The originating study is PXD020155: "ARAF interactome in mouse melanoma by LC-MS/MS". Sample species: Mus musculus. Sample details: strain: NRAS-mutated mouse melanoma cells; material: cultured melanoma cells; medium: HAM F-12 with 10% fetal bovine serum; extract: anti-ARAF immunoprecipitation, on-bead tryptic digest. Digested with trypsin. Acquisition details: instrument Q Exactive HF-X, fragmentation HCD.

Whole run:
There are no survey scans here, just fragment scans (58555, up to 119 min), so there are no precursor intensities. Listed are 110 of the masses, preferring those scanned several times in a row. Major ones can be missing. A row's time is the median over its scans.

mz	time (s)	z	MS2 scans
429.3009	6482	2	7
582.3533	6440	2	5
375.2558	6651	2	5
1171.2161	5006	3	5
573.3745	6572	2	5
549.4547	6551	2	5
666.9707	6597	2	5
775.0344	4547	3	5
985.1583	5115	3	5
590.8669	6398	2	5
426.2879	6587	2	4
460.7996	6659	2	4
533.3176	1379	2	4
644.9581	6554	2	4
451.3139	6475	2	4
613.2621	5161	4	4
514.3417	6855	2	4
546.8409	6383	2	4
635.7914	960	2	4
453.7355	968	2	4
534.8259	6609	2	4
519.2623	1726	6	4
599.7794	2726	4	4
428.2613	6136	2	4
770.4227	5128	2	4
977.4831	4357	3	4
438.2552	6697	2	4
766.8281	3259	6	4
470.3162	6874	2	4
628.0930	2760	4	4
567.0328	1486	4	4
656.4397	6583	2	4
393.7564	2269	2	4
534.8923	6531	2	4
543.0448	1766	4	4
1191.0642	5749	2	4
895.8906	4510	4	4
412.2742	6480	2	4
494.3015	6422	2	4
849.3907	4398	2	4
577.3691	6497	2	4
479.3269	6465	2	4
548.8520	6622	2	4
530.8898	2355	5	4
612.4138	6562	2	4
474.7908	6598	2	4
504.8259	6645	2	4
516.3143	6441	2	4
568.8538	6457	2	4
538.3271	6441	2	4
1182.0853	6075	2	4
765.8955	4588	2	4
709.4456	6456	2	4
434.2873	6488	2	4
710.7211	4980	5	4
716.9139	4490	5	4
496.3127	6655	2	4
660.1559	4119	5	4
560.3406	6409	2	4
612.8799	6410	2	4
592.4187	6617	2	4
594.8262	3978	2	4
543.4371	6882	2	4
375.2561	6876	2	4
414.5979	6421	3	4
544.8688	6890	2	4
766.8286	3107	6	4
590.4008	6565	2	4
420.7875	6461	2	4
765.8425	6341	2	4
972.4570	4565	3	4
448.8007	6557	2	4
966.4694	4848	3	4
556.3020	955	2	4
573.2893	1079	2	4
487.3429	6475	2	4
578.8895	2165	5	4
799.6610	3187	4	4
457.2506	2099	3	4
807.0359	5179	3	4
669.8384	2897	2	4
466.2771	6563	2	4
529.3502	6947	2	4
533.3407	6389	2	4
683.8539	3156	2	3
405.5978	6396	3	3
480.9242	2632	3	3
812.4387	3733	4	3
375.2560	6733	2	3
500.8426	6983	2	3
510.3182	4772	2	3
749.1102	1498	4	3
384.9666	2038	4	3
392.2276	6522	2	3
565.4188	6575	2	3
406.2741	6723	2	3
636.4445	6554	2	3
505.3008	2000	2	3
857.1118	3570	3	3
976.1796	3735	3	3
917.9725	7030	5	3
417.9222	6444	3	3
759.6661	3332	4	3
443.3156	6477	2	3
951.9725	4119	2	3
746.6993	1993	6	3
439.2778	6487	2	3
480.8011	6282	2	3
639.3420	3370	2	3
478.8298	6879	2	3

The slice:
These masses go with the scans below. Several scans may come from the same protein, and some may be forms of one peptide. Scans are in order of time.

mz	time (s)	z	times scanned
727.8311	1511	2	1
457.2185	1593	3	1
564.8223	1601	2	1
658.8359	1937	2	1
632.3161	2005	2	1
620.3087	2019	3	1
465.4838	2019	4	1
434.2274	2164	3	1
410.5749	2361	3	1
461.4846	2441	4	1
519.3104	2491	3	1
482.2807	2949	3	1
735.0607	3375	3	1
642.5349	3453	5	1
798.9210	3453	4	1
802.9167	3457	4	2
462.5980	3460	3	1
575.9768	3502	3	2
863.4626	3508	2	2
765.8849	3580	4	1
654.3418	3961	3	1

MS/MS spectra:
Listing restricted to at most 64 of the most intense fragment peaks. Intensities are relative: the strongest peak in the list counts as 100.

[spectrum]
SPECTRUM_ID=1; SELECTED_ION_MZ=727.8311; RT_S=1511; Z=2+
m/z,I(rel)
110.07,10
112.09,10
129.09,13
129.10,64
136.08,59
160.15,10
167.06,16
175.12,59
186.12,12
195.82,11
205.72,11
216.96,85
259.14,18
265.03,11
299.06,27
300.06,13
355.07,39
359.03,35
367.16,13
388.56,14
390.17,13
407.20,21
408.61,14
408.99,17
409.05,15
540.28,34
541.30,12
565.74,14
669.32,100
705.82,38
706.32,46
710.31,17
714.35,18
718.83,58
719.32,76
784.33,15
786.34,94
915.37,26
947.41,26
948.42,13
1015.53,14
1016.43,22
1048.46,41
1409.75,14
Peak annotations: y1 +R (175.12), y4 +TYT (540.28), y5 +E (669.32), y7 +YD (947.41), y8 +T (1048.46), b3 +YSR (407.20), b6 +TYD (786.34), b7 +E (915.37), b8 +T (1016.43), y2-NH3 (259.14), b3-NH3 (390.17), prec-H2O++ (718.83), imm(R-NH3) (112.09), imm(Y) (136.08), prec-H2O++ isotope (719.32)
Best hit: YSRTYDETYTR
Confidence: 0.99
Protein: Protein phosphatase 1 regulatory subunit 12A (Ppp1r12a, Q9DBR7)

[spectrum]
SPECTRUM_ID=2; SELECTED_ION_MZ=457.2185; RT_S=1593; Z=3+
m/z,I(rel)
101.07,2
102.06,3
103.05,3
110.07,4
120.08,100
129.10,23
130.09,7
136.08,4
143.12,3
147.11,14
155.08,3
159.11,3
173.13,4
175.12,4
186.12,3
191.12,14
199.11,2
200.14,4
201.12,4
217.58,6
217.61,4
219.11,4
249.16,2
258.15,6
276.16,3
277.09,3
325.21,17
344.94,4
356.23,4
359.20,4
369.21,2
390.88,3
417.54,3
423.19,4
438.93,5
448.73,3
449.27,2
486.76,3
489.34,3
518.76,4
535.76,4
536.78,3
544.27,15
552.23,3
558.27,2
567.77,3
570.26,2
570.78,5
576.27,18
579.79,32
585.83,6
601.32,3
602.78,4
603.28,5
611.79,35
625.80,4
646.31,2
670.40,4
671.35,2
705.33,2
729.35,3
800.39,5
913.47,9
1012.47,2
Peak annotations: y1 +K (147.11), y2 +E (276.16), y3 +M[+15.9949] (423.19), y4 +E (552.23), y8++ (518.76), y9++ +D (576.27), y10++ +A (611.79), b2 +FA (219.11), b6 (705.33), y1-H2O (129.10), y1-NH3 (130.09), y2-H2O (258.15), y3-CH4SO (359.20), y5-CH4SO (601.32), y8-CH4SO++ (486.76), y9-CH4SO++ (544.27), y10-CH4SO++ (579.79), y10-H2O++ (602.78), a2 (191.12), int. EM[+15.9949] (277.09), imm(Q) (101.07), imm(E) (102.06), imm(F) (120.08)
Best hit: FADRSQLEM[+15.9949]EK
Confidence: 0.99
Protein: Protein phosphatase 1 regulatory subunit 12A (Ppp1r12a, Q9DBR7)

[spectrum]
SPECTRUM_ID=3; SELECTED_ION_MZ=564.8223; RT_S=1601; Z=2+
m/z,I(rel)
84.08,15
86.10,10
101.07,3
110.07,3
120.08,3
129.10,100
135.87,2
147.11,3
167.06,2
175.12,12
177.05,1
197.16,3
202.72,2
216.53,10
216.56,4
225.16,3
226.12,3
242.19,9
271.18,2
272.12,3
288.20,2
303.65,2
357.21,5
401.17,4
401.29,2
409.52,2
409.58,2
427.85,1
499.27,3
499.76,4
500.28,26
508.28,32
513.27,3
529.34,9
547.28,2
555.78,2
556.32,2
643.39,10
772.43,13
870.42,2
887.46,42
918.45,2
Peak annotations: y1 +R (175.12), y2 +I (288.20), y3 +L (401.29), y5 +GA (529.34), y6 +N (643.39), y7 +E (772.43), y8 +D (887.46), y9++ +K (508.28), b2 +LK (242.19), b3 +D (357.21), y2-NH3 (271.18), y8-NH3 (870.42), y9-H2O++ (499.27), y9-NH3++ (499.76), b2-NH3 (225.16), imm(K-NH3) (84.08), imm(L/I) (86.10)
Best hit: LKDENGALIR
Confidence: 0.99
Protein: Protein phosphatase 1 regulatory subunit 12A (Ppp1r12a, Q9DBR7) (or a close relative)

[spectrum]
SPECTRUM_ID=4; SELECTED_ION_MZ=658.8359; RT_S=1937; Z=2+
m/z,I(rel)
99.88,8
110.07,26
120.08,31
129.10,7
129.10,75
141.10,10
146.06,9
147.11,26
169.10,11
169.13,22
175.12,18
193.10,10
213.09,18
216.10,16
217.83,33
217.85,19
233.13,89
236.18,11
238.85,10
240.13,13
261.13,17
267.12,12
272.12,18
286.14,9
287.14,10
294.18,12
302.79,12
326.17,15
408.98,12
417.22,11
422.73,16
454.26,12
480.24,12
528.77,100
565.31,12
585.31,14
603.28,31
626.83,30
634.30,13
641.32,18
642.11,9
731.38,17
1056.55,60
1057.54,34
Peak annotations: y1 +R (175.12), y3 +NQ (417.22), y5 +AD (603.28), y6 +K (731.38), y7++ +L (422.73), y8++ +D (480.24), y9 +P (1056.55), y9++ (528.77), y10++ +L (585.31), b2 +M[+15.9949]L (261.13), b3-CH4SO (294.18), a2 (233.13), int. LPD (326.17), int. PDLK (454.26)
Best hit: M[+15.9949]LPDLKADNQR
Confidence: 0.99
Protein: Protein phosphatase 1 regulatory subunit 12A (Ppp1r12a, Q9DBR7)

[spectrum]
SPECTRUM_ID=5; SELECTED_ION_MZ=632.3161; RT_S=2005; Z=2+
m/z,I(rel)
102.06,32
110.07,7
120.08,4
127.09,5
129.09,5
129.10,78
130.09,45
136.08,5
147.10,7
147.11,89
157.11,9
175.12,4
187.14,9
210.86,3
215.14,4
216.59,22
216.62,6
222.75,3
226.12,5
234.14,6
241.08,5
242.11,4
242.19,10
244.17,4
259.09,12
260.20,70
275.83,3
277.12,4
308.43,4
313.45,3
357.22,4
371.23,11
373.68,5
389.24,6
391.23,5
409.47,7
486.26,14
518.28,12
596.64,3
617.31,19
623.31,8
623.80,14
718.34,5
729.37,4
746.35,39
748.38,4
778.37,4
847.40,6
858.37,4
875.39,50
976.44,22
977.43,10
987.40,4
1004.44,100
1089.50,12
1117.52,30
Peak annotations: y1 +K (147.11), y2 +L (260.20), y3 +E (389.24), y4 +E (518.28), y6 +ME (778.37), b3 +RIS (357.22), b4 +E (486.26), b5 +M (617.31), b6 +E (746.35), b6++ (373.68), b7 +E (875.39), b8 +E (1004.44), b9 +L (1117.52), y1-H2O (129.10), y1-NH3 (130.09), y2-H2O (242.19), y3-H2O (371.23), y9-H2O (1089.50), b7-NH3 (858.37), b8-NH3 (987.40), a7 (847.40), a8 (976.44), prec-H2O++ (623.31), prec-NH3++ (623.80), int. EE-H2O (241.08), int. EE (259.09), imm(E) (102.06)
Best hit: RISEMEEELK
Confidence: 0.99
Protein: Protein phosphatase 1 regulatory subunit 12A (Ppp1r12a, Q9DBR7)

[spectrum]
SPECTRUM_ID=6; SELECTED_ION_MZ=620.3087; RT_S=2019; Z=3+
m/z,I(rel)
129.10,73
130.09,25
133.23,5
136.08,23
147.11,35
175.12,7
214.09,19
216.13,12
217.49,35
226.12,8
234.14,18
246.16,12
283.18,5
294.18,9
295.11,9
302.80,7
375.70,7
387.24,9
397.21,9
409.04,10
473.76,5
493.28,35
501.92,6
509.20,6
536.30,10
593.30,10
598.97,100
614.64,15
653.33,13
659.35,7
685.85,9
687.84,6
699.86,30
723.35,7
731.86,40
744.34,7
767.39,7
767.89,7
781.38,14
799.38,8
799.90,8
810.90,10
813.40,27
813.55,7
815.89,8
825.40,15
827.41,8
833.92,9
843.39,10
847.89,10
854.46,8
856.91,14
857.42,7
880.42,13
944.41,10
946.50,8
Peak annotations: y1 +K (147.11), y2 +S (234.14), y3 +Y (397.21), b6++ (387.24), b8++ +PD (493.28), b12++ (731.86), b14++ +YS (856.91), y1-H2O (129.10), y1-NH3 (130.09), y2-H2O (216.13), b12-NH3++ (723.35), b14-H2O++ (847.89), prec-CH4SO+++ (598.97), imm(Y) (136.08)
Best hit: FLRSIRPDNM[+15.9949]SEYSK
Confidence: 0.90
Protein: Histone deacetylase 1 (Hdac1, O09106) (or a close relative)

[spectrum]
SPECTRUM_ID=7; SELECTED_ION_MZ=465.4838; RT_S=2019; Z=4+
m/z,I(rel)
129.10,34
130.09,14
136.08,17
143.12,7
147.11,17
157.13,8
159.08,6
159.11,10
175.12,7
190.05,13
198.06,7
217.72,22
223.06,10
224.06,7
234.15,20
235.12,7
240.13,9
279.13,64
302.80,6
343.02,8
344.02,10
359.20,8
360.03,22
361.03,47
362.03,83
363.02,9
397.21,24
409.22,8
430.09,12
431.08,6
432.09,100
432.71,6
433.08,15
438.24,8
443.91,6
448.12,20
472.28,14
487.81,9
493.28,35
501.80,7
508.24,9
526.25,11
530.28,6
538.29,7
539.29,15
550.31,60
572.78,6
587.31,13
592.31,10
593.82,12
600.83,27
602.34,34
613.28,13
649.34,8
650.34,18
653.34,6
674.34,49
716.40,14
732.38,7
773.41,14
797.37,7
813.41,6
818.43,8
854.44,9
The same neutral mass as scan 6, at another charge and at about the same time. Recurring here: scan 6's b8++, y1, y2 and y3.
Peak annotations: y1 +K (147.11), y2 +S (234.15), y3 +Y (397.21), y4 +E (526.25), y5 +S (613.28), b8++ (493.28), b9++ +N (550.31), y1-H2O (129.10), y1-NH3 (130.09), y4-H2O (508.24), imm(Y) (136.08)
Best hit: FLRSIRPDNM[+15.9949]SEYSK
Confidence: 0.99
Protein: Histone deacetylase 1 (Hdac1, O09106) (or a close relative)

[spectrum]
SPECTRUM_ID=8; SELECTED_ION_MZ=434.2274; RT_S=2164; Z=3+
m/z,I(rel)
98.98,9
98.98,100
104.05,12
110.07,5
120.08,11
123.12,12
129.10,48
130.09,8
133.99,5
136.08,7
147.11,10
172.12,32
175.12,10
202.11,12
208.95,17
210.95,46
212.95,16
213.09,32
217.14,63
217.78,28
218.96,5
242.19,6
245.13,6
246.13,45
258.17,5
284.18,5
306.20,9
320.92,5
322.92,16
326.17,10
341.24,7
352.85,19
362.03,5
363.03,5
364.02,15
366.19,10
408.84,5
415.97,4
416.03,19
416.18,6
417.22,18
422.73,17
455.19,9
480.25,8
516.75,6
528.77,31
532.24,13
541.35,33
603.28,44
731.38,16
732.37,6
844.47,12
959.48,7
Relative to scan 4, the neutral mass is about 16.00 Da lighter. Shared peaks include that scan's y1, y3, y5, y6, y7++, y8++ and y9++. Shifted by that mass: that scan's b2 to 245.13.
Peak annotations: y1 +R (175.12), y3 +NQ (417.22), y4 +D (532.24), y5 +A (603.28), y6 +K (731.38), y6++ (366.19), y7 +L (844.47), y7++ (422.73), y8 +D (959.48), y8++ (480.25), y9++ +P (528.77), y9+++ (352.85), b2 +ML (245.13), a2 (217.14), int. LPD (326.17), imm(M) (104.05)
Best hit: MLPDLKADNQR
Confidence: 0.99
Protein: Protein phosphatase 1 regulatory subunit 12A (Ppp1r12a, Q9DBR7)

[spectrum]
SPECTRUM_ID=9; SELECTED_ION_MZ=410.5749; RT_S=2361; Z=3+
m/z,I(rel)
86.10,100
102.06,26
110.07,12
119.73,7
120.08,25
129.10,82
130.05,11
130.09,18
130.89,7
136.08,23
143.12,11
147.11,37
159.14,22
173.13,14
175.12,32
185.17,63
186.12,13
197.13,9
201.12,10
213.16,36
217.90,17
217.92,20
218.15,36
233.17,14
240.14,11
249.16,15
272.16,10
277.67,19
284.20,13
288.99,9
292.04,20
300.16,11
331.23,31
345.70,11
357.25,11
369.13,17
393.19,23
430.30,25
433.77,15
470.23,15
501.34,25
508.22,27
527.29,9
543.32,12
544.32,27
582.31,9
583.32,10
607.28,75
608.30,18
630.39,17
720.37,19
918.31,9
Peak annotations: y1 +K (147.11), y2 +A (218.15), y3 +L (331.23), y4 +V (430.30), y5 +A (501.34), y6 +E (630.39), y1-H2O (129.10), y1-NH3 (130.09), y2-NH3 (201.12), b2-NH3 (240.14), b2-H2O++ (120.08), b4-NH3 (470.23), int. AVL (284.20), int. EAV (300.16), imm(L/I) (86.10), imm(E) (102.06)
Best hit: QKETLEAVLAK
Confidence: 0.99
Protein: L-fucose kinase (Fcsk, Q7TMC8)

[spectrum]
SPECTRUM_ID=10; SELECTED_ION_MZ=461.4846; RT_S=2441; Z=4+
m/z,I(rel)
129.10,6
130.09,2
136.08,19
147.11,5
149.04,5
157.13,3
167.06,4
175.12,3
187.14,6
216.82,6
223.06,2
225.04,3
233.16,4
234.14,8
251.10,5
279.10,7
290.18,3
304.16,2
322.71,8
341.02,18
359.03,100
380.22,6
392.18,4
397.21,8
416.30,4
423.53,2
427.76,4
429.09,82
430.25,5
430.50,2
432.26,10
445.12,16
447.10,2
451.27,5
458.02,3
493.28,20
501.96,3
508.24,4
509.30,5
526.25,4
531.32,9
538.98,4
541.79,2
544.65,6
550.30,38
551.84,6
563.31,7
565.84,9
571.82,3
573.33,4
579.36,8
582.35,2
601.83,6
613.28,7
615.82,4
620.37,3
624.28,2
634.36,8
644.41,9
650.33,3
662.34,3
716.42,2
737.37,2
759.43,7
Against scan 6, the neutral mass is about 15.99 Da lighter. The peaks in common include that scan's b8++, y1, y2 and y3.
Peak annotations: y1 +K (147.11), y2 +S (234.14), y3 +Y (397.21), y4 +E (526.25), y5 +S (613.28), b8++ (493.28), b9++ +N (550.30), b10++ +M (615.82), y1-H2O (129.10), y1-NH3 (130.09), y4-H2O (508.24), b9-NH3++ (541.79), b11-H2O++ (650.33), a2 (233.16), imm(Y) (136.08)
Best hit: FLRSIRPDNMSEYSK
Confidence: 0.99
Protein: Histone deacetylase 1 (Hdac1, O09106) (or a close relative)

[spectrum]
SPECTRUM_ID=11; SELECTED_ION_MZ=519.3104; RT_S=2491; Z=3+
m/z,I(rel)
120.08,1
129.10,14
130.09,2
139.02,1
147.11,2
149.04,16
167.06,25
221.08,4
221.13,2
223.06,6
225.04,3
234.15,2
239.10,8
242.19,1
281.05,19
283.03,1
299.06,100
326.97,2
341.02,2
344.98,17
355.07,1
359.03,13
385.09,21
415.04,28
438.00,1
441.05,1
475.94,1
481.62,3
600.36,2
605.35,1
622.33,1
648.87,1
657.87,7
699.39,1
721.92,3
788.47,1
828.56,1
Compared with scan 3, this peptide measures about 427.28 Da heavier. The peaks in common include scan 3's b2. Shifted by that mass, divided by the ion's charge: that scan's y3 to 828.56 (y7 here), y9++ to 721.92 (y13++ here).
Peak annotations: y1 +K (147.11), y2 +S (234.15), y7 (828.56), y11++ (600.36), y12++ +D (657.87), y13++ +K (721.92), y13+++ (481.62), b2 +LK (242.19), b11++ (605.35), y1-H2O (129.10), y1-NH3 (130.09), y12-H2O++ (648.87)
Best hit: LKDENGALIRVISK
Confidence: 0.90
Protein: Protein phosphatase 1 regulatory subunit 12A (Ppp1r12a, Q9DBR7) (or a close relative)

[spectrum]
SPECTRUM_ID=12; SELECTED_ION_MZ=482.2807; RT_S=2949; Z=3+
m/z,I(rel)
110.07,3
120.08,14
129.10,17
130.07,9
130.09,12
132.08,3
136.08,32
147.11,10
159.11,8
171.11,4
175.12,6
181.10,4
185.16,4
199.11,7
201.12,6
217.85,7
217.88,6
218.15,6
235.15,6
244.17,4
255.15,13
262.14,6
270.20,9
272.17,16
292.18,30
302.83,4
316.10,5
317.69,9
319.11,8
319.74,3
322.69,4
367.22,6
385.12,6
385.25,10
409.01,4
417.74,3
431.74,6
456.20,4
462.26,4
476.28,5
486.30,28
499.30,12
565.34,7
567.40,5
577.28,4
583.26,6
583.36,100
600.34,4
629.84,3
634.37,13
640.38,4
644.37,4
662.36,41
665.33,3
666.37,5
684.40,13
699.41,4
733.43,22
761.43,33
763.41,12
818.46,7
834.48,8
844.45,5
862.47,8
Peak annotations: y1 +R (175.12), y2 +P (272.17), y3 +I (385.25), y4 +T (486.30), y5 +P (583.36), y5++ (292.18), y6 +T (684.40), b5 (499.30), b6 +Y (662.36), b7 +V (761.43), b8 +T (862.47), b8++ (431.74), y2-NH3 (255.15), y4-NH3++ (235.15), y5-H2O (565.34), a6 (634.37), a7 (733.43), a8 (834.48), prec-H2O+++ (476.28), int. TP-CO (171.11), int. TP-H2O (181.10), int. TP (199.11), int. VT (201.12), imm(Y) (136.08)
Best hit: GTRLAYVTPTIPR
Confidence: 0.99
Protein: Protein phosphatase 1 regulatory subunit 12A (Ppp1r12a, Q9DBR7)

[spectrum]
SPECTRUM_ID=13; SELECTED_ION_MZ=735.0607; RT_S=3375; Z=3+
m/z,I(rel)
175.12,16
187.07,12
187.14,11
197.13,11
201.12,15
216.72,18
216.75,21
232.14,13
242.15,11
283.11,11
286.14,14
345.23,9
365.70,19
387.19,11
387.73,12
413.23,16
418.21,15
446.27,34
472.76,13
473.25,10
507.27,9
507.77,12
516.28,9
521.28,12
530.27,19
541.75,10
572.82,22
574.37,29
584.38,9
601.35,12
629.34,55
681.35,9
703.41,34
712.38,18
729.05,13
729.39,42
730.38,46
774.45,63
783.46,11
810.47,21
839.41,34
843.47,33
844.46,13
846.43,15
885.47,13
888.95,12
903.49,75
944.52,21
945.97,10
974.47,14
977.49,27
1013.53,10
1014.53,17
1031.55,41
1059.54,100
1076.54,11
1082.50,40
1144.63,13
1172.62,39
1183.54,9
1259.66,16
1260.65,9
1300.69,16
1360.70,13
Peak annotations: y1 +R (175.12), y2 +G (232.14), y3 +I (345.23), y4 +T (446.27), y5 +K (574.37), y6 +E (703.41), y7 +A (774.45), y7++ (387.73), y8 +E (903.49), y9 +Q (1031.55), y9++ (516.28), y10 +L (1144.63), y10++ (572.82), y11 +D (1259.66), y12 +T (1360.70), b4 (473.25), b5 +G (530.27), b6 +V (629.34), b7 +T (730.38), b7++ (365.70), b8 +L (843.47), b9 +T (944.52), b9++ (472.76), b10 +D (1059.54), b11 +L (1172.62), b12 +Q (1300.69), y8-H2O (885.47), y9-H2O (1013.53), y9-NH3 (1014.53), y9-H2O++ (507.27), y9-NH3++ (507.77), b7-H2O (712.38), b8-H2O++ (413.23), b10-H2O++ (521.28), a6 (601.35), prec-H2O+++ (729.05), prec-NH3+++ (729.39), int. VT (201.12), int. LQ (242.15)
Best hit: RSTQGVTLTDLQEAEKTIGR
Confidence: 0.99
Protein: Protein phosphatase 1 regulatory subunit 12A (Ppp1r12a, Q9DBR7)

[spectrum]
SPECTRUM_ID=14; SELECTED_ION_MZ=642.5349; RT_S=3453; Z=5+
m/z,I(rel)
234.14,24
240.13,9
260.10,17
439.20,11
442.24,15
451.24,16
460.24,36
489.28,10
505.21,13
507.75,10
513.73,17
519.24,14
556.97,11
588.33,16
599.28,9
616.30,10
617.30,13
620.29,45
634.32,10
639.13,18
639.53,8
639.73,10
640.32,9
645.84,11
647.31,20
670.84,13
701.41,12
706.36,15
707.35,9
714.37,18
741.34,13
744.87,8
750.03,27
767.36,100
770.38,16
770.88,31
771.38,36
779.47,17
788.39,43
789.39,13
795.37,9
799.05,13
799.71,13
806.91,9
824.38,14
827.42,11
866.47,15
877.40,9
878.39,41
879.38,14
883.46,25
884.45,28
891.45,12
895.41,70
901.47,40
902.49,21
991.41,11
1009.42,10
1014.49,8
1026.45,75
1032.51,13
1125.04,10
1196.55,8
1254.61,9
Peak annotations: y2 +SK (234.14), y4 +PE (460.24), y5 +K (588.33), y6 +I (701.41), y11++ (645.84), y12++ +H (714.37), y14+++ +IQ (556.97), b11++ (670.84), b12++ +A (706.36), b13++ +E (770.88), b14++ +I (827.42), b15++ +Q (891.45), b16+++ +H (640.32), b19+++ +AEE (750.03), b20+++ +F (799.05), b21++ +L (1254.61), y4-H2O (442.24), prec-NH3^5 (639.13), int. EEFL (519.24)
Best hit: KDRKP[+15.9949]LQEDDVAEIQHAEEFLIKPESK
Confidence: 0.30
Protein: H/ACA ribonucleoprotein complex subunit DKC1 (Dkc1, Q9ESX5), if the peptide is right

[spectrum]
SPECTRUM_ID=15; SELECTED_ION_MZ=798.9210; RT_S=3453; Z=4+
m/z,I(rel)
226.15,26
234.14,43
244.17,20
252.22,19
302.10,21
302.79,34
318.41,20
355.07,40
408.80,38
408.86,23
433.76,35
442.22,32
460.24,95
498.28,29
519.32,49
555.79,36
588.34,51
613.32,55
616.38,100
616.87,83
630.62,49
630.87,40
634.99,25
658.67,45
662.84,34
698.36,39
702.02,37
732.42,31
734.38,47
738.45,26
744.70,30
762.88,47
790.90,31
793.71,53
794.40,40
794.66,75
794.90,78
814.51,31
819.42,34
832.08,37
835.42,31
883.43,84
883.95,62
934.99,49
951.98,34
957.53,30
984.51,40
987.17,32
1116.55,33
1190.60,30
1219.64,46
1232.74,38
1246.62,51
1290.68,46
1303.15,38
Peak annotations: y2 +SK (234.14), y4 +PE (460.24), y5 +K (588.34), y7 +LI (814.51), y10 +EEF (1219.64), y11 +A (1290.68), y16++ (934.99), y17++ +V (984.51), b6 (738.45), b7++ +Q (433.76), b8++ +E (498.28), b9++ +D (555.79), b10++ +D (613.32), b11++ +V (662.84), b12++ +A (698.36), b13++ +E (762.88), b14++ +I (819.42), b15++ +Q (883.43), b16++ +H (951.98), b16+++ (634.99), b17+++ +A (658.67), b19++ +EE (1116.55), b19+++ (744.70), b20+++ +F (793.71), b21++ +L (1246.62), b22++ +I (1303.15), b25+++ +KPE (987.17), y4-H2O (442.22), prec-H2O++++ (794.40), prec-NH3++++ (794.66), int. KP (226.15)
Best hit: KDRKPLQEDDVAEIQHAEEFLIKPESK
Confidence: 0.99
Protein: H/ACA ribonucleoprotein complex subunit DKC1 (Dkc1, Q9ESX5)

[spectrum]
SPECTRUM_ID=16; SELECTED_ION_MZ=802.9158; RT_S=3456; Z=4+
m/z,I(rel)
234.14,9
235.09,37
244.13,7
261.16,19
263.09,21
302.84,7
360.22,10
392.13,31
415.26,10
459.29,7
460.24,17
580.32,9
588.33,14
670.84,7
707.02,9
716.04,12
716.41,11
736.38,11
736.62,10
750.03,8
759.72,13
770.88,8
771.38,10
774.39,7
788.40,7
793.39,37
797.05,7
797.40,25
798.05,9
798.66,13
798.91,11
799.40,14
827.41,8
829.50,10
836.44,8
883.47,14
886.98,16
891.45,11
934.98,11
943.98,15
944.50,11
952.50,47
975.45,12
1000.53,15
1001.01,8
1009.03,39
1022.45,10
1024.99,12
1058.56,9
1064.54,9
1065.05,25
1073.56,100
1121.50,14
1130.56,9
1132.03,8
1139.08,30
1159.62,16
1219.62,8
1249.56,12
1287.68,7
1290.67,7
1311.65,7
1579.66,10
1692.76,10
Peak annotations: y2 +SK (234.14), y4 +PE (460.24), y5 +K (588.33), y11 (1290.67), y16++ (934.98), b2 +KD (244.13), b11++ (670.84), b13++ +AE (770.88), b14++ +I (827.41), b15++ +Q (891.45), b18+++ +HAE (707.02), b19+++ +E (750.03), prec-NH3++++ (798.66), b13++ isotope (771.38), prec-NH3++++ isotope (798.91)
Best hit: KDRKP[+15.9949]LQEDDVAEIQHAEEFLIKPESK
Confidence: 0.35
Protein: H/ACA ribonucleoprotein complex subunit DKC1 (Dkc1, Q9ESX5), if the peptide is right

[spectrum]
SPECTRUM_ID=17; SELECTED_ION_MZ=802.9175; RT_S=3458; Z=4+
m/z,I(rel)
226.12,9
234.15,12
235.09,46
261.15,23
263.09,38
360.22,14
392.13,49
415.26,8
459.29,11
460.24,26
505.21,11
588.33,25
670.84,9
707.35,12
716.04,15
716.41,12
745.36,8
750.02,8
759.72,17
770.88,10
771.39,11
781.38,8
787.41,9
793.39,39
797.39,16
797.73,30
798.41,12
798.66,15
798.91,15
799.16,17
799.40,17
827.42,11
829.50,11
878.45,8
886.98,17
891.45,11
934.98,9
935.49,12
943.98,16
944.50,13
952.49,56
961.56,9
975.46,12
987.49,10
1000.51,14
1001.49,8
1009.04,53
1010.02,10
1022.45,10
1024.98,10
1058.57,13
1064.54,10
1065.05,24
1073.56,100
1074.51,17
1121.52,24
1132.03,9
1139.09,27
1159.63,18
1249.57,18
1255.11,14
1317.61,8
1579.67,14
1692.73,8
Peak annotations: y2 +SK (234.15), y4 +PE (460.24), y5 +K (588.33), y8 +FLI (961.56), y16++ (934.98), b11++ (670.84), b13++ +AE (770.88), b14++ +I (827.42), b15++ +Q (891.45), b19+++ (750.02), y9-NH3 (1073.56), b2-H2O (226.12), prec-H2O++++ (798.41), prec-NH3++++ (798.66), b13++ isotope (771.39), prec-NH3++++ isotope (798.91), prec-NH3++++ 2nd isotope (799.16), y16++ isotope (935.49)
Best hit: KDRKP[+15.9949]LQEDDVAEIQHAEEFLIKPESK
Confidence: 0.30
Protein: H/ACA ribonucleoprotein complex subunit DKC1 (Dkc1, Q9ESX5), if the peptide is right

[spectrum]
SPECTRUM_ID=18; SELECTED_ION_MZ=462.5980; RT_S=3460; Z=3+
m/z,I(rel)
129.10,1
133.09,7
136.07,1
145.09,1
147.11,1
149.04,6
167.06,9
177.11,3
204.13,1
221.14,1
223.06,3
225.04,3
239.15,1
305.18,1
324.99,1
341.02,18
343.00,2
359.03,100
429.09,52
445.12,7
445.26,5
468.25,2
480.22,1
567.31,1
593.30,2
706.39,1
Peak annotations: y1 +K (147.11), y2 +G (204.13), y3 +T (305.18), y4 +Y (468.25), y5 +V (567.31), b4 (480.22), b5 +L (593.30), b6 +L (706.39), y1-H2O (129.10), imm(Y) (136.07)
Best hit: INDHLLLVYTGK
Confidence: 0.90
Protein: L-fucose kinase (Fcsk, Q7TMC8)

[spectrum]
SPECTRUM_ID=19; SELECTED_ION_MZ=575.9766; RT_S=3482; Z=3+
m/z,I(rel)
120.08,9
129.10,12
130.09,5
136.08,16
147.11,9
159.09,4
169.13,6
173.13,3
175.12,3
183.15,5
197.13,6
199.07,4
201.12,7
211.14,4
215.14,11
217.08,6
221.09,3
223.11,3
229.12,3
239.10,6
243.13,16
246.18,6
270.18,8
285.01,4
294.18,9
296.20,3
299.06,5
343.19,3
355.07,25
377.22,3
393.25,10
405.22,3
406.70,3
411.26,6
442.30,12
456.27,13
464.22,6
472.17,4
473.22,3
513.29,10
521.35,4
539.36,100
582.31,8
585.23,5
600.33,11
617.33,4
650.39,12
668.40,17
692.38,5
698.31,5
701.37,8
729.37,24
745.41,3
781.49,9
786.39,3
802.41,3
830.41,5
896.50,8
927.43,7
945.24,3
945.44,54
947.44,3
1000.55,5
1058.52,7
Peak annotations: y1 +K (147.11), y2 +V (246.18), y3++ +V (173.13), y4 +P (442.30), y5 +P (539.36), y5++ (270.18), y6 +E (668.40), y7 +L (781.49), y8 +D (896.50), y13++ (692.38), b2 +RW (343.19), b3 +I (456.27), b4 +G (513.29), b5 +S (600.33), b6 +E (729.37), b7 +T (830.41), b8 +D (945.44), b8++ (473.22), b9 +L (1058.52), y1-H2O (129.10), y1-NH3 (130.09), y6-H2O (650.39), b5-H2O (582.31), b7-H2O++ (406.70), b8-H2O (927.43), b8-H2O++ (464.22), a6 (701.37), int. PV-CO (169.13), int. PV (197.13), int. SE-H2O (199.07), int. DL-CO (201.12), int. LE-CO (215.14), int. SE (217.08), int. DL (229.12), int. LE (243.13), int. PPV (294.18), int. PVV (296.20), int. PPVV (393.25), imm(W) (159.09)
Best hit: RWIGSETDLEPPVVK
Confidence: 0.99
Protein: Protein phosphatase 1 regulatory subunit 12A (Ppp1r12a, Q9DBR7)

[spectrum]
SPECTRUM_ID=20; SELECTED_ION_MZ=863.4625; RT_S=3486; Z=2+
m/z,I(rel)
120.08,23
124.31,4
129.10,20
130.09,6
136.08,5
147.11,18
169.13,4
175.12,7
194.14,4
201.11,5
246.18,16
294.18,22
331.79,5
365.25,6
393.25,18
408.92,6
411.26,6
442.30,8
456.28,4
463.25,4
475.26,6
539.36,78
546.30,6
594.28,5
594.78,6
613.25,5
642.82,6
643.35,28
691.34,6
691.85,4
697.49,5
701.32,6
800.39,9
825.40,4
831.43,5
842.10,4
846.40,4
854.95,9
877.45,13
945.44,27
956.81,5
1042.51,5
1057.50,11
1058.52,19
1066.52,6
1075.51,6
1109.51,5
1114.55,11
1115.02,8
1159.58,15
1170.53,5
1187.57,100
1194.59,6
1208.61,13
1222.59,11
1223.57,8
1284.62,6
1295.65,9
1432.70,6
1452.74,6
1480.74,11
The same neutral mass as scan 19, at another charge and at about the same time. Recurring here: scan 19's b8, b9, y1, y2, y4 and y5.
Peak annotations: y1 +K (147.11), y2 +V (246.18), y4 +PV (442.30), y5 +P (539.36), b8 (945.44), b9 +L (1058.52), b10 +E (1187.57), b10++ (594.28), b11 +P (1284.62), b11++ (642.82), b12++ +P (691.34), b13 +V (1480.74), y1-H2O (129.10), y1-NH3 (130.09), b10-NH3 (1170.53), a10 (1159.58), a13 (1452.74), prec-NH3++ (854.95), int. PPV (294.18), int. PPVV (393.25), b10++ isotope (594.78)
Best hit: RWIGSETDLEPPVVK
Confidence: 0.99
Protein: Protein phosphatase 1 regulatory subunit 12A (Ppp1r12a, Q9DBR7)
Likely interfering peptide: SENRVDVTSSFPMTETVHHSPAYSFPAATQR (4+), giving y1 (175.12), y5 (546.30), y6 (643.35), b6 (701.32), b7 (800.39), y8 (877.45), y11 (1208.61), y13 (1432.70)

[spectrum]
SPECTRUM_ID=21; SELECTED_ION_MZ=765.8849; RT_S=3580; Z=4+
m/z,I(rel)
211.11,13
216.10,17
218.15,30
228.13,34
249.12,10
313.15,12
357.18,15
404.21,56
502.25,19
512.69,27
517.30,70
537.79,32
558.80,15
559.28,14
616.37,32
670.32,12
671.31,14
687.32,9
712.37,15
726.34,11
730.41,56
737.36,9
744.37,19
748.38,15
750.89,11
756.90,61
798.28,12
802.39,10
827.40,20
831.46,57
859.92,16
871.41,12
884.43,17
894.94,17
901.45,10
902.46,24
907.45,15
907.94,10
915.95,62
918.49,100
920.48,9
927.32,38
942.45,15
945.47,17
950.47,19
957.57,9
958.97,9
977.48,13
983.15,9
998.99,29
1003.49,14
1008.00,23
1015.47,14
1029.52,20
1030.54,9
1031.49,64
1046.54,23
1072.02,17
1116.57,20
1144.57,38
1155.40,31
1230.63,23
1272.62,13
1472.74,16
Peak annotations: no ion series assigned
Best hit: no confident match

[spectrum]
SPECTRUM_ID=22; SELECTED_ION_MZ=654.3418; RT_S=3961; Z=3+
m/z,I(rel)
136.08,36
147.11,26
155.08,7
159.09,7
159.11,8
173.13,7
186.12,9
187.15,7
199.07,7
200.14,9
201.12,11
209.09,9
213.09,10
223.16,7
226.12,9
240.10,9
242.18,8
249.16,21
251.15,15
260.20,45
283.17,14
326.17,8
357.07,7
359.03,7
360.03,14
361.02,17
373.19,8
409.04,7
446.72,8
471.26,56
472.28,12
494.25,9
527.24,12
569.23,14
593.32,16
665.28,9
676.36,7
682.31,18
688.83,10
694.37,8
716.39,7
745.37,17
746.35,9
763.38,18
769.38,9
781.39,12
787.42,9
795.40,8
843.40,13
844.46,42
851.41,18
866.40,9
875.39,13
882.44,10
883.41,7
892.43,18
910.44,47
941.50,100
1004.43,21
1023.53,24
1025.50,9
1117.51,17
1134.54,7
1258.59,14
Relative to scan 5, this peptide measures about 697.39 Da heavier. Shared peaks include that scan's b6, b7, b8, b9, y1 and y2.
Peak annotations: y1 +K (147.11), y2 +L (260.20), y4 +PD (472.28), y6 +ML (716.39), b6 (746.35), b7 +E (875.39), b8 +E (1004.43), b9 +L (1117.51), b11++ +KM (688.83), b12++ +L (745.37), b14++ +PD (851.41), y2-H2O (242.18)
Best hit: RISEMEEELKMLPDLK
Confidence: 0.99
Protein: Protein phosphatase 1 regulatory subunit 12A (Ppp1r12a, Q9DBR7)

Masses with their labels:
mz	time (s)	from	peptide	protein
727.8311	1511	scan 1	YSRTYDETYTR	Ppp1r12a
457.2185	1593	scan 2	FADRSQLEM[+15.9949]EK	Ppp1r12a
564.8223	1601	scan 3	LKDENGALIR	Ppp1r12a (or a close relative)
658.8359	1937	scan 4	M[+15.9949]LPDLKADNQR	Ppp1r12a
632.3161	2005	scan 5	RISEMEEELK	Ppp1r12a
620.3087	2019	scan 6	FLRSIRPDNM[+15.9949]SEYSK	Hdac1 (or a close relative)
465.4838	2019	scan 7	FLRSIRPDNM[+15.9949]SEYSK	Hdac1 (or a close relative)
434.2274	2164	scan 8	MLPDLKADNQR	Ppp1r12a
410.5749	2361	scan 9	QKETLEAVLAK	Fcsk
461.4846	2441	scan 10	FLRSIRPDNMSEYSK	Hdac1 (or a close relative)
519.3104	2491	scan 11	LKDENGALIRVISK	Ppp1r12a (or a close relative)
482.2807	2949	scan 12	GTRLAYVTPTIPR	Ppp1r12a
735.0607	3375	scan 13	RSTQGVTLTDLQEAEKTIGR	Ppp1r12a
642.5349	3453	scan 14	KDRKP[+15.9949]LQEDDVAEIQHAEEFLIKPESK (only a guess)	Dkc1, if the peptide is right
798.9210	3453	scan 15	KDRKPLQEDDVAEIQHAEEFLIKPESK	Dkc1
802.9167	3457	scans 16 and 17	KDRKP[+15.9949]LQEDDVAEIQHAEEFLIKPESK (only a guess)	Dkc1, if the peptide is right
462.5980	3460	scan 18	INDHLLLVYTGK	Fcsk
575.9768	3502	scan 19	RWIGSETDLEPPVVK	Ppp1r12a
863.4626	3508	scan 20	RWIGSETDLEPPVVK	Ppp1r12a
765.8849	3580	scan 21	unlabelled	-
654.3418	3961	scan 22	RISEMEEELKMLPDLK	Ppp1r12a

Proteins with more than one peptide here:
- Scans 1, 2, 3, 4, 5, 8, 11, 12, 13, 19, 20 and 22: 10 peptides of Protein phosphatase 1 regulatory subunit 12A (Ppp1r12a, Q9DBR7). These scans cover residues 16-30, 491-503, 692-711, 756-766, 973-983 and 992-1026 of its 1029 residues. 2 of the peptides could also come from a close relative.
- Scans 9 and 18: 2 peptides of L-fucose kinase (Fcsk, Q7TMC8). These scans cover residues 923-934 and 1039-1049 of its 1090 residues.